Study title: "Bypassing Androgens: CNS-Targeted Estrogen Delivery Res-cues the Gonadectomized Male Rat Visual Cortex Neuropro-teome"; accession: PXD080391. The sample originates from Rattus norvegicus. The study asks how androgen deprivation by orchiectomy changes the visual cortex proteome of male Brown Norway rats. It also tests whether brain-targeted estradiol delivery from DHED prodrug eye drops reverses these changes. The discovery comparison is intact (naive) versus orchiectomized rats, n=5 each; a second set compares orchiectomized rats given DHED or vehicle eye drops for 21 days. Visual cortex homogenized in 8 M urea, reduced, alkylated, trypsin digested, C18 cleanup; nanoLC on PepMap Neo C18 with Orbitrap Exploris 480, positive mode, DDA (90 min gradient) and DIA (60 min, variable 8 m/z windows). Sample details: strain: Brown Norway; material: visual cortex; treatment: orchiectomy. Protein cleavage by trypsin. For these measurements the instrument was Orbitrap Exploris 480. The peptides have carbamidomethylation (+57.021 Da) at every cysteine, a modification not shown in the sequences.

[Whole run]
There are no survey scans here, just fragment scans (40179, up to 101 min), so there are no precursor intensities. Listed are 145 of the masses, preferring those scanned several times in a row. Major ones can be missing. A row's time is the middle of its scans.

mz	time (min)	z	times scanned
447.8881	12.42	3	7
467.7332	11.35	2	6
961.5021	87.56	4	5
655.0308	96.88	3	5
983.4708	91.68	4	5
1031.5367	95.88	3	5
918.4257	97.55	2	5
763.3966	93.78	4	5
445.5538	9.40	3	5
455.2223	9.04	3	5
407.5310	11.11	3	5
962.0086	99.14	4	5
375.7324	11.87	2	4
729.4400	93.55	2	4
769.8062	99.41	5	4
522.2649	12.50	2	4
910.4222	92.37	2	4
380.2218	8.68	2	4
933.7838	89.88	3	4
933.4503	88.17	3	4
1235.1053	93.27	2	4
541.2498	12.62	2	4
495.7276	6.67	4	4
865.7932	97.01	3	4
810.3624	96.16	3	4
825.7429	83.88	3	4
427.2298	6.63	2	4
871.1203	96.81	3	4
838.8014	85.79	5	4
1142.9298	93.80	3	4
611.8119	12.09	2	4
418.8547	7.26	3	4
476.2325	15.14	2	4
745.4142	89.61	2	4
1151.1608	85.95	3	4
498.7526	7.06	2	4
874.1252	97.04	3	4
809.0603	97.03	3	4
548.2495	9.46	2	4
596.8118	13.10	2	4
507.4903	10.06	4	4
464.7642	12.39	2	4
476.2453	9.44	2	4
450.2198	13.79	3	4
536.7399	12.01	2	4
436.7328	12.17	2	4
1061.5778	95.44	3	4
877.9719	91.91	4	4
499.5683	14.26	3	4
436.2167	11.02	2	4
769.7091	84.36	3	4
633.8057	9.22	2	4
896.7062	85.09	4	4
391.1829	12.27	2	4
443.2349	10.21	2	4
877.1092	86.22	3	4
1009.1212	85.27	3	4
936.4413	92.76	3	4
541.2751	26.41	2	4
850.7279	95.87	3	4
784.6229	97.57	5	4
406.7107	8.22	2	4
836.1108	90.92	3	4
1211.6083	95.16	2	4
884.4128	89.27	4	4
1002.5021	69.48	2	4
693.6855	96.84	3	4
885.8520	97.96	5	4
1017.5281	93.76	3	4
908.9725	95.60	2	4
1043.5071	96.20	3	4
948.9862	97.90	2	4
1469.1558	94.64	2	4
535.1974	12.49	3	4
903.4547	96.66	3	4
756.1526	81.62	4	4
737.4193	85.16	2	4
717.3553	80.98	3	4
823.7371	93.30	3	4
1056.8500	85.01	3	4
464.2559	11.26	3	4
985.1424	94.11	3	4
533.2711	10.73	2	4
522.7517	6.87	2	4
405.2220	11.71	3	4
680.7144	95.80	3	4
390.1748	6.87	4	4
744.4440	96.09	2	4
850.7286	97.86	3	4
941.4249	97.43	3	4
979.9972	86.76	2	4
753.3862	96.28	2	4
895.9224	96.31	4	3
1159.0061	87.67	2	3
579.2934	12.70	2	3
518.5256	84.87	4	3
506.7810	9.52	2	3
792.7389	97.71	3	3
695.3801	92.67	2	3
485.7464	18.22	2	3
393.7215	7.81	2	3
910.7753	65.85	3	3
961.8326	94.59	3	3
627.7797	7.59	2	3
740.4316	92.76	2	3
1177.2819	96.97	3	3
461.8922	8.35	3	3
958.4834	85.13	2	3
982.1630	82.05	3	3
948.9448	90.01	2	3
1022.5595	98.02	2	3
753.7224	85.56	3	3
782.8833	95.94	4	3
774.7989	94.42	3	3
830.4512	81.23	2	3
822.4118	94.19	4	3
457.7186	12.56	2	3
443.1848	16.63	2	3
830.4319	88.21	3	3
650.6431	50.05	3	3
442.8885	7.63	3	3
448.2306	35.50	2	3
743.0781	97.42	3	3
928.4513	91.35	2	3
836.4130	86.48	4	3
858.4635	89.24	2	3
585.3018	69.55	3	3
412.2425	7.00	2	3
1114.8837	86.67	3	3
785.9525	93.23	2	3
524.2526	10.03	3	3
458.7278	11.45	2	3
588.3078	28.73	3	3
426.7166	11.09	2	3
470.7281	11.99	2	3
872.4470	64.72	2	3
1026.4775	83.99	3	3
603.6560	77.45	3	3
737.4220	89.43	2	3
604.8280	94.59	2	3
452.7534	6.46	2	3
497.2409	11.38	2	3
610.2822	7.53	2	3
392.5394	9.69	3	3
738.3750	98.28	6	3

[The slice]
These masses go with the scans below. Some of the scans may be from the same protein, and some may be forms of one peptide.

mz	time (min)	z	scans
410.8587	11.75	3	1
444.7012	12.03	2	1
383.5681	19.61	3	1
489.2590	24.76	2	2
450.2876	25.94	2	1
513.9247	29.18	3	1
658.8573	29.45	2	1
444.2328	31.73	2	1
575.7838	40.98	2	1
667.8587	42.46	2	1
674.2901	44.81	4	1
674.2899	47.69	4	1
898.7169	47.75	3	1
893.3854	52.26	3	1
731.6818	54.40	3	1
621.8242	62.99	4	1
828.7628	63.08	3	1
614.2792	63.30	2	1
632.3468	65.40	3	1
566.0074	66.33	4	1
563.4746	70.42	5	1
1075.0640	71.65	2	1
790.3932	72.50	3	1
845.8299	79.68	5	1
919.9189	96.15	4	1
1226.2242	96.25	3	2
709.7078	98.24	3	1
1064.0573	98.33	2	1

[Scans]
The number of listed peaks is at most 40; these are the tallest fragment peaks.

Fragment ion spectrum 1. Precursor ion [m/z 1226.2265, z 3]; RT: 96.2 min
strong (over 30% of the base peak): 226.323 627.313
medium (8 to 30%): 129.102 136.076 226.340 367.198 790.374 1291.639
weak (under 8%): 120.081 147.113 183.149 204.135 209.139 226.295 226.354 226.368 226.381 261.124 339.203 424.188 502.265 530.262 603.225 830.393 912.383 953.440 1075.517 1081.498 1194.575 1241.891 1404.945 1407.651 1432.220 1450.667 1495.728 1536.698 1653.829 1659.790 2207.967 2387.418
Putative peptide: DEDKDKVGNIEYFGM[Oxidation]GGFYGFPLQYYPYYGK
Posterior probability: 90%
Protein: Sodium/potassium-transporting ATPase subunit beta-1 (Atp1b1, P07340)
Assigned peaks: 120.081 F immonium; 129.102 y1-H2O; 136.076 Y immonium; 147.113 y1; 204.135 y2; 339.203 internal PLQ; 367.198 y3; 424.188 internal YYP; 502.265 internal PLQY; 530.262 y4; 603.225 b5; 627.313 y5; 790.374 y6; 830.393 b7; 953.440 y7; 1081.498 y8; 1194.575 y9; 1291.639 y10; 1495.728 y12; 1536.698 b13-NH3

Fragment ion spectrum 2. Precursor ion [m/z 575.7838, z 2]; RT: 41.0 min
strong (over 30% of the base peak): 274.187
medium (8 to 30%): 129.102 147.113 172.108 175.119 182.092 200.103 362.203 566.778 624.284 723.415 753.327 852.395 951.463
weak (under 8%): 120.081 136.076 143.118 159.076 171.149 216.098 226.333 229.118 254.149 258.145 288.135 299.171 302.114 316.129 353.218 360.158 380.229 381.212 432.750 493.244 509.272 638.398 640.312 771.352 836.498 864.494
Putative peptide: QAVVEMMSQK
Posterior probability: 99%
Protein: Prefoldin subunit 5 (Pfdn5, B5DFN4)
Assigned peaks: 129.102 y1-H2O; 147.113 y1; 172.108 a2; 182.092 b2-H2O; 200.103 b2; 216.098 internal SQ; 229.118 internal VE; 258.145 y2-NH3; 299.171 b3; 360.158 internal VEM; 362.203 y3; 380.229 b4-H2O; 381.212 b4-NH3; 493.244 y4; 509.272 b5-H2O; 566.778 prec-H2O^2+; 624.284 y5; 640.312 b6-H2O; 753.327 y6; 771.352 b7-H2O; 852.395 y7; 951.463 y8

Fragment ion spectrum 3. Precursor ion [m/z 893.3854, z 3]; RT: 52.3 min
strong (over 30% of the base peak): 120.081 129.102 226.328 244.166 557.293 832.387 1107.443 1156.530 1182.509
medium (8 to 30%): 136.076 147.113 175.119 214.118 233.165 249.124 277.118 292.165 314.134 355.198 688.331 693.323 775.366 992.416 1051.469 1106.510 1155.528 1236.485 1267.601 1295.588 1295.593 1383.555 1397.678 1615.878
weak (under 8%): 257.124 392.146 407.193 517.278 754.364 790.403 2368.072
Putative peptide: YKDSAQKDDMIFEDCGSMPSEPK
Posterior probability: 99%
Protein: Sodium/potassium-transporting ATPase subunit beta-1 (Atp1b1, P07340)
Assigned peaks: 120.081 F immonium; 129.102 y1-H2O; 136.076 Y immonium; 147.113 y1; 244.166 y2; 249.124 internal FE-CO; 277.118 internal FE; 292.165 b2; 314.134 internal PSE; 355.198 y3-H2O; 392.146 internal FED; 407.193 b3; 557.293 y5; 688.331 y6; 693.323 b6; 775.366 y7; 832.387 y8; 992.416 y9; 1051.469 b9; 1107.443 y10; 1182.509 b10; 1236.485 y11; 1267.601 a11; 1295.593 b11; 1383.555 y12

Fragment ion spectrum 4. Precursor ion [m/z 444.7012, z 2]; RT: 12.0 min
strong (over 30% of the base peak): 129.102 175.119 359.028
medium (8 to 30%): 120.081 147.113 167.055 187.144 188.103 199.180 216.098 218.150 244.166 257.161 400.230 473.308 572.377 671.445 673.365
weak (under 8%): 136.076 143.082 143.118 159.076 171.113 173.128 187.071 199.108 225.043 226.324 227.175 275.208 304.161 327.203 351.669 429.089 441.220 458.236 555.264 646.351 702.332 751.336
Putative peptide: GEFNHER
Posterior probability: 99%
Protein: Sodium/potassium-transporting ATPase subunit beta-1 (Atp1b1, P07340)
Assigned peaks: 120.081 F immonium; 159.076 a2; 175.119 y1; 187.071 b2; 304.161 y2; 351.669 y5^2+; 441.220 y3; 555.264 y4; 702.332 y5

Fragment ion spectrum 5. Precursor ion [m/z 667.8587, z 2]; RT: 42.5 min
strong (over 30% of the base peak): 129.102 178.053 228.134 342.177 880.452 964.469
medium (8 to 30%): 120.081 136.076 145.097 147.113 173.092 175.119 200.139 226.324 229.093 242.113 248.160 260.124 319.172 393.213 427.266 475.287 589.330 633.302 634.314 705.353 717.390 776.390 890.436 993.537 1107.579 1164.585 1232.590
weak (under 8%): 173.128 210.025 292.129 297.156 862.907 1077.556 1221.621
Putative peptide: LNNIYQNNLTK
Posterior probability: 99%
Protein: Glutathione reductase (Gsr, A0A8I6A0A3)
Assigned peaks: 129.102 y1-H2O; 136.076 Y immonium; 147.113 y1; 200.139 a2; 228.134 b2; 229.093 internal NN; 248.160 y2; 292.129 internal YQ; 342.177 b3; 475.287 y4; 589.330 y5; 717.390 y6; 880.452 y7; 993.537 y8; 1107.579 y9; 1221.621 y10
Probable second peptide in the scan: TASLTSAASIDGSR (2+), giving 173.092 b2; 175.119 y1; 260.124 b3; 319.172 y3; 634.314 y6; 705.353 y7; 776.390 y8; 964.469 y10; 1077.556 y11; 1164.585 y12

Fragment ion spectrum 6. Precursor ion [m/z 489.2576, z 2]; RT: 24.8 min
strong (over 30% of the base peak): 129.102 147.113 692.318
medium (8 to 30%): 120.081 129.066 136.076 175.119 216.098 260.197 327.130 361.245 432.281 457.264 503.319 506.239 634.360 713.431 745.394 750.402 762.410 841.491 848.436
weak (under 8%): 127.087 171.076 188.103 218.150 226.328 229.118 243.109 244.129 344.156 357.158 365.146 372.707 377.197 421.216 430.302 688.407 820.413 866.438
Putative peptide: TNQMAATIK
Posterior probability: 99%
Protein: Protein RUFY3 (Rufy3, Q5FVJ0)
Assigned peaks: 129.102 y1-H2O; 147.113 y1; 188.103 a2; 216.098 b2; 244.129 internal AAT; 260.197 y2; 327.130 b3-NH3; 344.156 b3; 361.245 y3; 372.707 y7-H2O^2+; 432.281 y4; 503.319 y5; 634.360 y6; 745.394 y7-NH3
Probable second peptide in the scan: GTKWEMAR (2+), giving 175.119 y1; 377.197 y3; 506.239 y4; 692.318 y5; 820.413 y6

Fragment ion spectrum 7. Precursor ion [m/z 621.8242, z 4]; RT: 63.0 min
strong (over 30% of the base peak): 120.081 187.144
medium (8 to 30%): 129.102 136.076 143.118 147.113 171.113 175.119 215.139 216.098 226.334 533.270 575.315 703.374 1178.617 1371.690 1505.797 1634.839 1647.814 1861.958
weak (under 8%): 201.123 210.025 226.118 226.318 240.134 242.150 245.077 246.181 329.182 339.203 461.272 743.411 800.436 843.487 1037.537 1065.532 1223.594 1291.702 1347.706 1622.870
Putative peptide: LGIQTDDKGHILVDEFQNTNVK
Posterior probability: 99%
Protein: Glutathione reductase (Gsr, A0A8I6A0A3)
Assigned peaks: 120.081 F immonium; 129.102 y1-H2O; 143.118 a2; 147.113 y1; 171.113 b2; 216.098 internal NT; 242.150 internal IQ; 245.077 internal DE; 246.181 y2; 461.272 y4; 533.270 b10^2+; 575.315 y5; 703.374 y6; 1037.537 a10; 1065.532 b10; 1178.617 b11; 1291.702 b12; 1505.797 b14; 1634.839 b15

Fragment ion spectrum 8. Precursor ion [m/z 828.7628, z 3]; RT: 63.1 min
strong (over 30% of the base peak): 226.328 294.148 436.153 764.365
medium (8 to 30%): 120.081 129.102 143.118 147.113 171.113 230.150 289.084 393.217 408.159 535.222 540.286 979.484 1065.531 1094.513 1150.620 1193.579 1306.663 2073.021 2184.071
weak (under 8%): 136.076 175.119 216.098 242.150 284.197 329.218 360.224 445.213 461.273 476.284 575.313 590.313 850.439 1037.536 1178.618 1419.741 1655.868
Same neutral mass as scan 7, in a different charge state and at about the same time. The peaks in common include that scan's b2, b10, b11, y1, y4 and y5.
Putative peptide: LGIQTDDKGHILVDEFQNTNVK
Posterior probability: 99%
Protein: Glutathione reductase (Gsr, A0A8I6A0A3)
Assigned peaks: 120.081 F immonium; 129.102 y1-H2O; 143.118 a2; 147.113 y1; 171.113 b2; 284.197 b3; 360.224 y3; 461.273 y4; 575.313 y5; 850.439 y7; 979.484 y8; 1037.536 a10; 1065.531 b10; 1094.513 y9; 1150.620 a11; 1178.618 b11; 1193.579 y10; 1306.663 y11; 1419.741 y12; 2073.021 y18; 2184.071 y19-NH3

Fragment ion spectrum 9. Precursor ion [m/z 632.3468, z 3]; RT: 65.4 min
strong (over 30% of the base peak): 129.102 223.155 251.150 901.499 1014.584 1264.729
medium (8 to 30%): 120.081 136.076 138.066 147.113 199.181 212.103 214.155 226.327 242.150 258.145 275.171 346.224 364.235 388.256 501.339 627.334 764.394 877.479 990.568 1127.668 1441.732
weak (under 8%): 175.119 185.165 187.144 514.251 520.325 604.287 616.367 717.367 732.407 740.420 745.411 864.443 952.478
Putative peptide: QLLVGLADKNIQYYEK
Posterior probability: 60%
Protein: Sorting nexin-30 (Snx30, A0A0G2JUF2), if the peptide is right
Assigned peaks: 129.102 y1-H2O; 136.076 Y immonium; 147.113 y1; 214.155 a2; 242.150 b2; 258.145 y2-H2O; 1441.732 y12
Probable second peptide in the scan: HLLGVEDLLQK (2+), giving 251.150 b2; 275.171 y2; 364.235 b3; 388.256 y3; 501.339 y4; 520.325 b5; 616.367 y5; 745.411 y6; 764.394 b7; 877.479 b8; 901.499 y8; 990.568 b9; 1014.584 y9; 1127.668 y10

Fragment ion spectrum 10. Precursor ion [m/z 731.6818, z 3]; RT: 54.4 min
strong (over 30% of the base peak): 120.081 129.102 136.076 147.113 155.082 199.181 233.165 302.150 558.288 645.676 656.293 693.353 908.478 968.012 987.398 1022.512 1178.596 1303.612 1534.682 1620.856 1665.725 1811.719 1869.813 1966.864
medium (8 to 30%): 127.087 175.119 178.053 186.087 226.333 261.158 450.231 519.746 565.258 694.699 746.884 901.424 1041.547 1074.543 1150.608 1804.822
Putative peptide: DAQHYGWEVAQPVQHNWK
Posterior probability: 60%
Protein: Thioredoxin reductase 2, mitochondrial (Txnrd2, Q9Z0J5), if the peptide is right
Assigned peaks: 129.102 y1-H2O; 136.076 Y immonium; 147.113 y1; 908.478 y7; 987.398 b8

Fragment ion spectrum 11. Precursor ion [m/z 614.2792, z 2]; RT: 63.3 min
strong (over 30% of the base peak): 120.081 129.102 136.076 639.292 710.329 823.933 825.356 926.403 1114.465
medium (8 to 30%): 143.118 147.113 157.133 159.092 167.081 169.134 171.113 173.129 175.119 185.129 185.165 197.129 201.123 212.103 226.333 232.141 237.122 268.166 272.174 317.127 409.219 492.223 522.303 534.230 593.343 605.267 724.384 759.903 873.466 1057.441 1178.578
Putative peptide: LGMTDAFMEGR
Posterior probability: 99%
Protein: Serpin B6 (Serpinb6a, A0ABK0LM84)
Assigned peaks: 120.081 F immonium; 143.118 a2; 171.113 b2; 175.119 y1; 232.141 y2; 492.223 y4; 639.292 y5; 710.329 y6; 825.356 y7; 926.403 y8; 1057.441 y9; 1114.465 y10

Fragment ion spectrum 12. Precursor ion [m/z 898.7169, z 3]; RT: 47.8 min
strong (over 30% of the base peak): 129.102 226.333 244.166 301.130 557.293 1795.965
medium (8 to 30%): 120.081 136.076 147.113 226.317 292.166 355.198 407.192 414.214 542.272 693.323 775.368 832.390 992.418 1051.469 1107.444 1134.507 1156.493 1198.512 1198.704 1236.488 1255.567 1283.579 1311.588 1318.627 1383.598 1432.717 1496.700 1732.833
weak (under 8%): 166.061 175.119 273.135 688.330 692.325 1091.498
Against scan 3, this peptide measures about 15.99 Da heavier. Shared peaks include scan 3's y2, y5, y6, y7, y8, y9, y10 and y11. Shifted by that mass: scan 3's b10 to 1198.512, b11 to 1311.588.
Putative peptide: YKDSAQKDDM[Oxidation]IFEDCGSMPSEPK
Posterior probability: 99%
Protein: Sodium/potassium-transporting ATPase subunit beta-1 (Atp1b1, P07340)
Assigned peaks: 120.081 F immonium; 129.102 y1-H2O; 136.076 Y immonium; 147.113 y1; 244.166 y2; 292.166 b2; 355.198 y3-H2O; 407.192 b3; 557.293 y5; 688.330 y6; 693.323 b6; 775.368 y7; 832.390 y8; 992.418 y9; 1051.469 b9; 1107.444 y10; 1134.507 b10-CH4SO; 1198.512 b10; 1236.488 y11; 1311.588 b11

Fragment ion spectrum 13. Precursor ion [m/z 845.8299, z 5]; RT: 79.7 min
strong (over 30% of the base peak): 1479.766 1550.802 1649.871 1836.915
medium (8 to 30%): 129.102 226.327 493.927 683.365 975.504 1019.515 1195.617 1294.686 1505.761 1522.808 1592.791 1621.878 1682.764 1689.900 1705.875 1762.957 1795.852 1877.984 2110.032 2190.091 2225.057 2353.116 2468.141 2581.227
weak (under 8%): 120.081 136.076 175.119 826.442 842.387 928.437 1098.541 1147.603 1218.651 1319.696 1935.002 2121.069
Putative peptide: LFEGKEDSRLDYDNIPTVVFSHPPIGTVGLTEDEAVHK
Posterior probability: 60%
Protein: Glutathione reductase (Gsr, A0A8I6A0A3), if the peptide is right
Assigned peaks: 120.081 F immonium; 129.102 y1-H2O; 136.076 Y immonium; 928.437 y8; 1098.541 y10; 1505.761 b27-H2O^2+; 1592.791 b29^2+; 1682.764 b14; 1795.852 b15
Probable second peptide in the scan: KPRPTRAEGSDVANAVLDGADCIMLSGETAKGDYPLEAVR (5+), giving 175.119 y1; 1019.515 y9; 1147.603 y10; 1195.617 b11; 1218.651 y11; 1294.686 b12; 1319.696 y12; 1479.766 b14; 1550.802 b15; 1649.871 b16; 1705.875 y16; 1762.957 b17; 1836.915 y17; 1877.984 b18; 1935.002 b19; 2110.032 y19; 2121.069 b21; 2225.057 y20; 2353.116 y22; 2468.141 y23; 2581.227 y24

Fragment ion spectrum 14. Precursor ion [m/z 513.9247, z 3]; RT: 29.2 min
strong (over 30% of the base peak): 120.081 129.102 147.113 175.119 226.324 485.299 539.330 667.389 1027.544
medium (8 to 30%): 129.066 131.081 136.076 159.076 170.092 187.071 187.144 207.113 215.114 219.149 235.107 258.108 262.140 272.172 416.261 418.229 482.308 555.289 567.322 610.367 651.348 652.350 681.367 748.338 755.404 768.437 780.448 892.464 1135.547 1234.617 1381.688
Putative peptide: ASFVNEHTVHGVDK
Posterior probability: 99%
Protein: Thioredoxin reductase 2, mitochondrial (Txnrd2, Q9Z0J5)
Assigned peaks: 120.081 F immonium; 129.102 y1-H2O; 131.081 a2; 147.113 y1; 159.076 b2; 262.140 y2; 418.229 y4; 555.289 y5; 755.404 y7; 892.464 y8; 1135.547 y10; 1234.617 y11; 1381.688 y12

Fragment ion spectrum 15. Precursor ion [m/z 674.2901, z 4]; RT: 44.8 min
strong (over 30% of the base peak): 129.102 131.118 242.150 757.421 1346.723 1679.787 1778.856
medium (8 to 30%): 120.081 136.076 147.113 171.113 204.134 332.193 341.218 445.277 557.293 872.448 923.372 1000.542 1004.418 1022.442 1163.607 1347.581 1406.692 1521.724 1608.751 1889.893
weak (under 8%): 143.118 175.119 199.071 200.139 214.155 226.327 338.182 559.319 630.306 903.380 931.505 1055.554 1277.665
Putative peptide: YKDSAQKDDMIFEDCGSM[Oxidation]PSEPK
Posterior probability: 35%
Other possibilities: YKDSAQKDDM[Oxidation]IFEDCGSMPSEPK, probability 25%
Protein: Sodium/potassium-transporting ATPase subunit beta-1 (Atp1b1, P07340), if the peptide is right
Assigned peaks for the first candidate: 120.081 F immonium; 129.102 y1-H2O; 136.076 Y immonium; 147.113 y1; 557.293 y5; 1347.581 prec^2+
Probable second peptide in the scan: LQVASDENYKDPTNLQGK (3+), giving 204.134 y2; 242.150 b2; 332.193 y3; 341.218 b3; 445.277 y4; 559.319 y5; 757.421 y7; 872.448 y8; 1000.542 y9; 1163.607 y10; 1406.692 y12; 1521.724 y13; 1608.751 y14; 1679.787 y15; 1778.856 y16

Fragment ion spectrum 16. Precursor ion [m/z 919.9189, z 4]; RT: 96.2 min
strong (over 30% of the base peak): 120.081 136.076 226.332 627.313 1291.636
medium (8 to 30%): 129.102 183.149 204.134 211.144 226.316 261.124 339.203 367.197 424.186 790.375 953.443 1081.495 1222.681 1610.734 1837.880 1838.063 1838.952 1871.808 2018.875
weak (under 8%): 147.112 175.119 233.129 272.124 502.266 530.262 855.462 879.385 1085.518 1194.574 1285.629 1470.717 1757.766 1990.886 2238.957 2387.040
The same neutral mass as scan 1, at another charge and at about the same time. The peaks in common include scan 1's y3, y4, y5, y6, y7, y8, y9 and y10.
Putative peptide: DEDKDKVGNIEYFGM[Oxidation]GGFYGFPLQYYPYYGK
Posterior probability: 99%
Protein: Sodium/potassium-transporting ATPase subunit beta-1 (Atp1b1, P07340)
Assigned peaks: 120.081 F immonium; 129.102 y1-H2O; 136.076 Y immonium; 147.112 y1; 183.149 internal PL-CO; 204.134 y2; 211.144 internal PL; 233.129 internal YP-CO; 261.124 internal YP; 339.203 internal PLQ; 367.197 y3; 424.186 internal YYP; 502.266 internal PLQY; 530.262 y4; 627.313 y5; 790.375 y6; 879.385 b15^2+; 953.443 y7; 1081.495 y8; 1194.574 y9; 1291.636 y10; 1610.734 b14; 1757.766 b15; 1871.808 b17; 1990.886 a18; 2018.875 b18; 2238.957 b20

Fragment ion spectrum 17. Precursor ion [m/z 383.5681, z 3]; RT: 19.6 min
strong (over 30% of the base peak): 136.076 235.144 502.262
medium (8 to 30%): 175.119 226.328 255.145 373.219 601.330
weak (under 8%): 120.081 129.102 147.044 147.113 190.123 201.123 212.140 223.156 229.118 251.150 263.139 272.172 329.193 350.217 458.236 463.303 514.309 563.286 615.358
Putative peptide: HIVIATGGRPK
Posterior probability: 90%
Protein: Thioredoxin reductase 2, mitochondrial (Txnrd2, Q9Z0J5)
Assigned peaks: 129.102 y1-H2O; 147.113 y1; 223.156 a2; 251.150 b2; 350.217 b3; 463.303 b4; 514.309 y5; 615.358 y6

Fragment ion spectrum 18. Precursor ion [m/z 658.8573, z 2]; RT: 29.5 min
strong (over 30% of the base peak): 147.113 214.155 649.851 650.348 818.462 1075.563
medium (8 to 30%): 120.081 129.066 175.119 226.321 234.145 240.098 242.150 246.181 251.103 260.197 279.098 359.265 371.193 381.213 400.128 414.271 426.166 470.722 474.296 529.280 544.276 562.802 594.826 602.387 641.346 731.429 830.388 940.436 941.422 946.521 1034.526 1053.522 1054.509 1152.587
Putative peptide: QLEQSEKDLVK
Posterior probability: 99%
Protein: Protein RUFY3 (Rufy3, Q5FVJ0)
Assigned peaks: 147.113 y1; 214.155 a2; 242.150 b2; 246.181 y2; 359.265 y3; 371.193 b3; 470.722 b8-H2O^2+; 474.296 y4; 529.280 y9-H2O^2+; 594.826 y10^2+; 602.387 y5; 649.851 prec-H2O^2+; 650.348 prec-NH3^2+; 731.429 y6; 818.462 y7; 940.436 b8-H2O; 941.422 b8-NH3; 946.521 y8; 1053.522 b9-H2O; 1054.509 b9-NH3; 1075.563 y9; 1152.587 b10-H2O

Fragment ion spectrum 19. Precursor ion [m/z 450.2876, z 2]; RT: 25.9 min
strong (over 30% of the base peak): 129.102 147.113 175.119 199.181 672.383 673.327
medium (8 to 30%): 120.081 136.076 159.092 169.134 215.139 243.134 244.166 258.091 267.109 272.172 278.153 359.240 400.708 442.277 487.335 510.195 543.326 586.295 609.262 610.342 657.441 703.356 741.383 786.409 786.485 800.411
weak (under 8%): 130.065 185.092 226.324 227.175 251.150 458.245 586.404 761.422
Putative peptide: LEAVALRK
Posterior probability: 98%
Protein: Sorting nexin-30 (Snx30, A0A0G2JUF2)
Assigned peaks: 129.102 y1-H2O; 147.113 y1; 215.139 a2; 243.134 b2; 487.335 y4; 586.404 y5; 657.441 y6; 786.485 y7
Probable second peptide in the scan: HEAGDVMGGHAIR (3+), giving 175.119 y1; 267.109 b2; 359.240 y3; 510.195 b5; 609.262 b6; 610.342 y6; 741.383 y7

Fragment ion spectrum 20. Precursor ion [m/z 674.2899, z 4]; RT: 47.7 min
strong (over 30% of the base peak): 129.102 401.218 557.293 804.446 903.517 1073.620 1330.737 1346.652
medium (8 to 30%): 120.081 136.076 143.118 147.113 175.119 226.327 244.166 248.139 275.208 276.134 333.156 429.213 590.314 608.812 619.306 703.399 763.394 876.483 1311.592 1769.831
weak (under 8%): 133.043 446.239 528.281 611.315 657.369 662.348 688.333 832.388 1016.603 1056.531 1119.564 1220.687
Same neutral mass as scan 12, in a different charge state and at about the same time. The peaks in common include that scan's b11, y1, y2, y5, y6 and y8.
Putative peptide: YKDSAQKDDM[Oxidation]IFEDCGSMPSEPK
Posterior probability: 90%
Protein: Sodium/potassium-transporting ATPase subunit beta-1 (Atp1b1, P07340)
Assigned peaks: 120.081 F immonium; 129.102 y1-H2O; 133.043 C(cam) immonium; 136.076 Y immonium; 147.113 y1; 244.166 y2; 557.293 y5; 688.333 y6; 832.388 y8; 1311.592 b11
Probable second peptide in the scan: QFGIVTIGEEKK (2+), giving 275.208 y2; 276.134 b2; 333.156 b3; 446.239 b4; 590.314 y5; 703.399 y6; 804.446 y7; 903.517 y8; 1016.603 y9; 1073.620 y10; 1220.687 y11

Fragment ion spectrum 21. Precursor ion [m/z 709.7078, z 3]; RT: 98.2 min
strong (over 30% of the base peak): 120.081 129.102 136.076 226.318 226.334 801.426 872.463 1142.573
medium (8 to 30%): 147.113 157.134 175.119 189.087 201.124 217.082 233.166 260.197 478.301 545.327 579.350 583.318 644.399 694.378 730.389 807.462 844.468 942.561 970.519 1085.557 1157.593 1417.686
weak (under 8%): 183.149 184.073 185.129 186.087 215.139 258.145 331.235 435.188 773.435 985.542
Putative peptide: SRPLEFAAIGDYLDTFALK
Posterior probability: 99%
Protein: Sorting nexin-30 (Snx30, A0A0G2JUF2)
Assigned peaks: 120.081 F immonium; 129.102 y1-H2O; 136.076 Y immonium; 147.113 y1; 157.134 internal AI-CO; 185.129 internal AI; 189.087 internal DT-CO; 217.082 internal DT; 260.197 y2; 331.235 y3; 435.188 internal DTFA; 478.301 y4; 579.350 y5; 583.318 b5; 694.378 y6; 730.389 b6; 773.435 a7; 801.426 b7; 807.462 y7; 844.468 a8; 872.463 b8; 970.519 y8; 985.542 b9; 1085.557 y9; 1142.573 y10; 1157.593 b11

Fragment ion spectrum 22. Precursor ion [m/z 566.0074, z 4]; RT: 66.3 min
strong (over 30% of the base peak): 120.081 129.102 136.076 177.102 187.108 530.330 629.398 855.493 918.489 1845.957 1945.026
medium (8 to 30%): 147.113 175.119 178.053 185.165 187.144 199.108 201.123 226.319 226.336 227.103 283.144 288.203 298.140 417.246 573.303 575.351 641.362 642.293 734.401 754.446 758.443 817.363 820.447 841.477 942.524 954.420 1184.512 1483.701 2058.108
Putative peptide: GFDQQMASLVTEHMESHGTR
Posterior probability: 90%
Protein: Thioredoxin reductase 2, mitochondrial (Txnrd2, Q9Z0J5)
Assigned peaks: 120.081 F immonium; 175.119 y1; 177.102 a2; 642.293 y11^2+; 817.363 y7; 954.420 y8; 1184.512 y10; 1483.701 y13
Probable second peptide in the scan: AKLEQALSPEVLELR (3+), giving 288.203 y2; 417.246 y3; 530.330 y4; 629.398 y5; 641.362 b6; 754.446 b7; 758.443 y6; 841.477 b8; 855.493 y7; 942.524 y8

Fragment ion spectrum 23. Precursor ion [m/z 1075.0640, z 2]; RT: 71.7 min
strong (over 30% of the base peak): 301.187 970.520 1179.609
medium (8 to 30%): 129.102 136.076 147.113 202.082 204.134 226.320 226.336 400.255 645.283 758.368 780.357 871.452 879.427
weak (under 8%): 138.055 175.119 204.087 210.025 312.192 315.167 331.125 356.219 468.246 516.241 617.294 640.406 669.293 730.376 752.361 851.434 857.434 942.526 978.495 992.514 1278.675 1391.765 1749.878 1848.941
Putative peptide: SNEGKELLVPLTSSMYVPGK
Posterior probability: 99%
Protein: Prefoldin subunit 5 (Pfdn5, B5DFN4)
Assigned peaks: 129.102 y1-H2O; 136.076 Y immonium; 147.113 y1; 202.082 b2; 204.134 y2; 301.187 y3; 312.192 internal PLT; 315.167 internal EGK; 331.125 b3; 356.219 internal ELL; 400.255 y4; 516.241 b5; 617.294 internal PLTSSM; 645.283 b6; 730.376 a7; 758.368 b7; 871.452 b8; 942.526 a9; 970.520 b9; 1179.609 y11; 1278.675 y12; 1391.765 y13; 1749.878 b16; 1848.941 b17

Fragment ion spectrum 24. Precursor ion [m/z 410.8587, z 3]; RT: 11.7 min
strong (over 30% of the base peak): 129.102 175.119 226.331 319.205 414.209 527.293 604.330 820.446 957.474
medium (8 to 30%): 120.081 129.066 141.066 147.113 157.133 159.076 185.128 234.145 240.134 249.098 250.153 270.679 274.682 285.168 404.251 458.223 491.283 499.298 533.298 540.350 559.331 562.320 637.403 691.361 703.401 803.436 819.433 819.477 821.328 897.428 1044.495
Compared with scan 4, the neutral mass is about 342.17 Da heavier. The peaks in common include scan 4's y1. Moved by the same mass: scan 4's y4 to 897.428 (y7 here), y5 to 1044.495 (y8 here).
Putative peptide: GEFNHERGER
Posterior probability: 90%
Protein: Sodium/potassium-transporting ATPase subunit beta-1 (Atp1b1, P07340)
Assigned peaks: 120.081 F immonium; 159.076 a2; 175.119 y1; 897.428 y7; 1044.495 y8
Probable second peptide in the scan: GAEASAVSK (2+), giving 129.066 b2; 147.113 y1; 234.145 y2; 404.251 y4; 491.283 y5; 562.320 y6; 691.361 y7

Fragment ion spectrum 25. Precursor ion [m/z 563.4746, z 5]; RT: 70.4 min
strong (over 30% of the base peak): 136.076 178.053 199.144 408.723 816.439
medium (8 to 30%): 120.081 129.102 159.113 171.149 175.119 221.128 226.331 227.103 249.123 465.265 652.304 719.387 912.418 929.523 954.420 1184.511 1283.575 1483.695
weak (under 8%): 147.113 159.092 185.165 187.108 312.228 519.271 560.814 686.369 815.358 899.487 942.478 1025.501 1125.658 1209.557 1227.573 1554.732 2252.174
Relative to scan 22, this peptide measures about 552.34 Da heavier. Recurring here: that scan's y1, y8, y10 and y13.
Putative peptide: SVPLRGFDQQMASLVTEHMESHGTR
Posterior probability: 90%
Protein: Thioredoxin reductase 2, mitochondrial (Txnrd2, Q9Z0J5)
Assigned peaks: 120.081 F immonium; 159.113 a2; 175.119 y1; 187.108 b2; 954.420 y8; 1184.511 y10; 1283.575 y11; 1483.695 y13; 1554.732 y14
Probable second peptide in the scan: VVLPSLACLR (2+), giving 199.144 b2; 312.228 b3; 519.271 y4; 719.387 y6; 816.439 y7; 929.523 y8

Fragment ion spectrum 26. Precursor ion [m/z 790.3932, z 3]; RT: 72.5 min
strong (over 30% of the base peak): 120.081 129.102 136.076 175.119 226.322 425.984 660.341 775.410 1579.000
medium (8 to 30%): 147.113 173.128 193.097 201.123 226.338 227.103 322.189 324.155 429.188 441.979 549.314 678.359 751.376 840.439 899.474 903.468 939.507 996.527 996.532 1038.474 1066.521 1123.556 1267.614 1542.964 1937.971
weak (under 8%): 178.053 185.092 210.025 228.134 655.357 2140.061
Putative peptide: QYHLLQGVYGSGYQPEQVFR
Posterior probability: 99%
Protein: CUGBP, Elav-like family member 5 (Celf5, A0ABK0LEY3)
Assigned peaks: 120.081 F immonium; 136.076 Y immonium; 175.119 y1; 227.103 internal PE; 228.134 internal QV; 322.189 y2; 429.188 b3; 549.314 y4; 655.357 b5; 660.341 y5-H2O; 678.359 y5; 775.410 y6; 840.439 b7; 903.468 y7; 939.507 b8; 1123.556 y9; 1267.614 y11

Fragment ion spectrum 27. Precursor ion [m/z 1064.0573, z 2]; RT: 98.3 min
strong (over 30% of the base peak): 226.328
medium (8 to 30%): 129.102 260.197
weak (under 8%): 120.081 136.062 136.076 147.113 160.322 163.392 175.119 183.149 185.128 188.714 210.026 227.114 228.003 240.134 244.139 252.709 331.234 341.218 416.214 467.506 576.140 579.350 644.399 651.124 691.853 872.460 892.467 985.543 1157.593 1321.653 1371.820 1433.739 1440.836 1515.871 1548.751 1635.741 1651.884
The same neutral mass as scan 21, at another charge and at about the same time. The peaks in common include that scan's b8, b9, b11, y1, y2, y3 and y5.
Putative peptide: SRPLEFAAIGDYLDTFALK
Posterior probability: 99%
Protein: Sorting nexin-30 (Snx30, A0A0G2JUF2)
Assigned peaks: 120.081 F immonium; 129.102 y1-H2O; 136.076 Y immonium; 147.113 y1; 227.114 b2-NH3; 244.139 b2; 260.197 y2; 331.234 y3; 579.350 y5; 872.460 b8; 985.543 b9; 1157.593 b11; 1433.739 b13; 1548.751 b14

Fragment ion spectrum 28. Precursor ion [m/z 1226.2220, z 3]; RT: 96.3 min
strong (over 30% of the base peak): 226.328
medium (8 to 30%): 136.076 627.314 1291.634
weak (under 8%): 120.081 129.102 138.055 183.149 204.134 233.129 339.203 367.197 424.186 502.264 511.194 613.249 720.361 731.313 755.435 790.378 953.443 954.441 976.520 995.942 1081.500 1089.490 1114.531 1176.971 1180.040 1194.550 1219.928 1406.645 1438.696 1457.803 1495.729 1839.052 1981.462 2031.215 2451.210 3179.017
Same neutral mass as scan 16, in a different charge state and at about the same time. The peaks in common include scan 16's y2, y3, y5, y6, y7, y8 and y10.
Putative peptide: DEDKDKVGNIEYFGM[Oxidation]GGFYGFPLQYYPYYGK
Posterior probability: 90%
Protein: Sodium/potassium-transporting ATPase subunit beta-1 (Atp1b1, P07340)
Assigned peaks: 120.081 F immonium; 129.102 y1-H2O; 136.076 Y immonium; 204.134 y2; 339.203 internal PLQ; 367.197 y3; 424.186 internal YYP; 502.264 internal PLQY; 627.314 y5; 731.313 b6; 790.378 y6; 953.443 y7; 1081.500 y8; 1114.531 b10; 1291.634 y10; 1406.645 b12; 1438.696 y11; 1495.729 y12

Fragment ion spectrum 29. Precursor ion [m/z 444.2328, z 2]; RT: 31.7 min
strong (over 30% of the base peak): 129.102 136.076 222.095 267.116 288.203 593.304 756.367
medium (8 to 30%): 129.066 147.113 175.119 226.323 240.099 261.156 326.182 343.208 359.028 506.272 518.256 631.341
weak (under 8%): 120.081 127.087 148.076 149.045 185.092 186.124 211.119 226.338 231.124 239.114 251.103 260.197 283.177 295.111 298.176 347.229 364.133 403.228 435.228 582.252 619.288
Putative peptide: QQLDDLR
Posterior probability: 99%
Protein: Protein RUFY3 (Rufy3, Q5FVJ0)
Assigned peaks: 175.119 y1; 239.114 b2-H2O; 240.099 b2-NH3; 288.203 y2; 403.228 y3; 435.228 prec-H2O^2+; 518.256 y4; 582.252 b5-H2O; 631.341 y5

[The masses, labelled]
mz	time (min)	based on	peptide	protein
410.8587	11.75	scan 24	GEFNHERGER	Atp1b1
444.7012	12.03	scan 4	GEFNHER	Atp1b1
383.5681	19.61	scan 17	HIVIATGGRPK	Txnrd2
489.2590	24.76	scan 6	TNQMAATIK	Rufy3
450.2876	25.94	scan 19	LEAVALRK	Snx30
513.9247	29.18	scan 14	ASFVNEHTVHGVDK	Txnrd2
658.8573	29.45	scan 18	QLEQSEKDLVK	Rufy3
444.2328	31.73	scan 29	QQLDDLR	Rufy3
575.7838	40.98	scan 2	QAVVEMMSQK	Pfdn5
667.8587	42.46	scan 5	LNNIYQNNLTK	Gsr
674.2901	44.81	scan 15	YKDSAQKDDMIFEDCGSM[Oxidation]PSEPK (only a guess)	Atp1b1, if the peptide is right
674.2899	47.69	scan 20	YKDSAQKDDM[Oxidation]IFEDCGSMPSEPK	Atp1b1
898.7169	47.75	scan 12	YKDSAQKDDM[Oxidation]IFEDCGSMPSEPK	Atp1b1
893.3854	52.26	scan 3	YKDSAQKDDMIFEDCGSMPSEPK	Atp1b1
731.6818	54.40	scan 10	DAQHYGWEVAQPVQHNWK (uncertain)	Txnrd2, if the peptide is right
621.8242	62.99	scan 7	LGIQTDDKGHILVDEFQNTNVK	Gsr
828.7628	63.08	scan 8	LGIQTDDKGHILVDEFQNTNVK	Gsr
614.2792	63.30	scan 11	LGMTDAFMEGR	Serpinb6a
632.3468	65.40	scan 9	QLLVGLADKNIQYYEK (uncertain)	Snx30, if the peptide is right
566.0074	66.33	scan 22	GFDQQMASLVTEHMESHGTR	Txnrd2
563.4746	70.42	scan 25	SVPLRGFDQQMASLVTEHMESHGTR	Txnrd2
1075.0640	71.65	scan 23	SNEGKELLVPLTSSMYVPGK	Pfdn5
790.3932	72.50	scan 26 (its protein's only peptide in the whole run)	QYHLLQGVYGSGYQPEQVFR	Celf5 (rests on one peptide)
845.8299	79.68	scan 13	LFEGKEDSRLDYDNIPTVVFSHPPIGTVGLTEDEAVHK (uncertain)	Gsr, if the peptide is right
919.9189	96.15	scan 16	DEDKDKVGNIEYFGM[Oxidation]GGFYGFPLQYYPYYGK	Atp1b1
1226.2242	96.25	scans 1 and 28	DEDKDKVGNIEYFGM[Oxidation]GGFYGFPLQYYPYYGK	Atp1b1
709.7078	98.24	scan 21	SRPLEFAAIGDYLDTFALK	Snx30
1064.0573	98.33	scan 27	SRPLEFAAIGDYLDTFALK	Snx30

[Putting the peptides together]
- Scans 1, 3, 4, 12, 16, 20, 24 and 28: 4 peptides of Sodium/potassium-transporting ATPase subunit beta-1 (Atp1b1, P07340). These scans cover residues 112-134, 137-146 and 219-249 of its 304 residues. Scan 15 may belong here too.
- Scans 2 and 23: 2 peptides of Prefoldin subunit 5 (Pfdn5, B5DFN4). These scans cover residues 56-75 and 129-138 of its 154 residues.
- Scans 5, 7 and 8: 2 peptides of Glutathione reductase (Gsr, A0A8I6A0A3). These scans cover residues 134-144 and 327-348 of its 502 residues. Scan 13 may belong here too.
- Scans 6, 18 and 29: 3 peptides of Protein RUFY3 (Rufy3, Q5FVJ0). These scans cover residues 396-402 and 433-452 of its 469 residues.
- Scans 14, 17, 22 and 25: 4 peptides of Thioredoxin reductase 2, mitochondrial (Txnrd2, Q9Z0J5). These scans cover residues 161-174, 185-195 and 252-276 of its 526 residues. Scan 10 may belong here too.
- Scans 19, 21 and 27: 2 peptides of Sorting nexin-30 (Snx30, A0A0G2JUF2). These scans cover residues 237-255 and 355-362 of its 470 residues. Scan 9 may belong here too.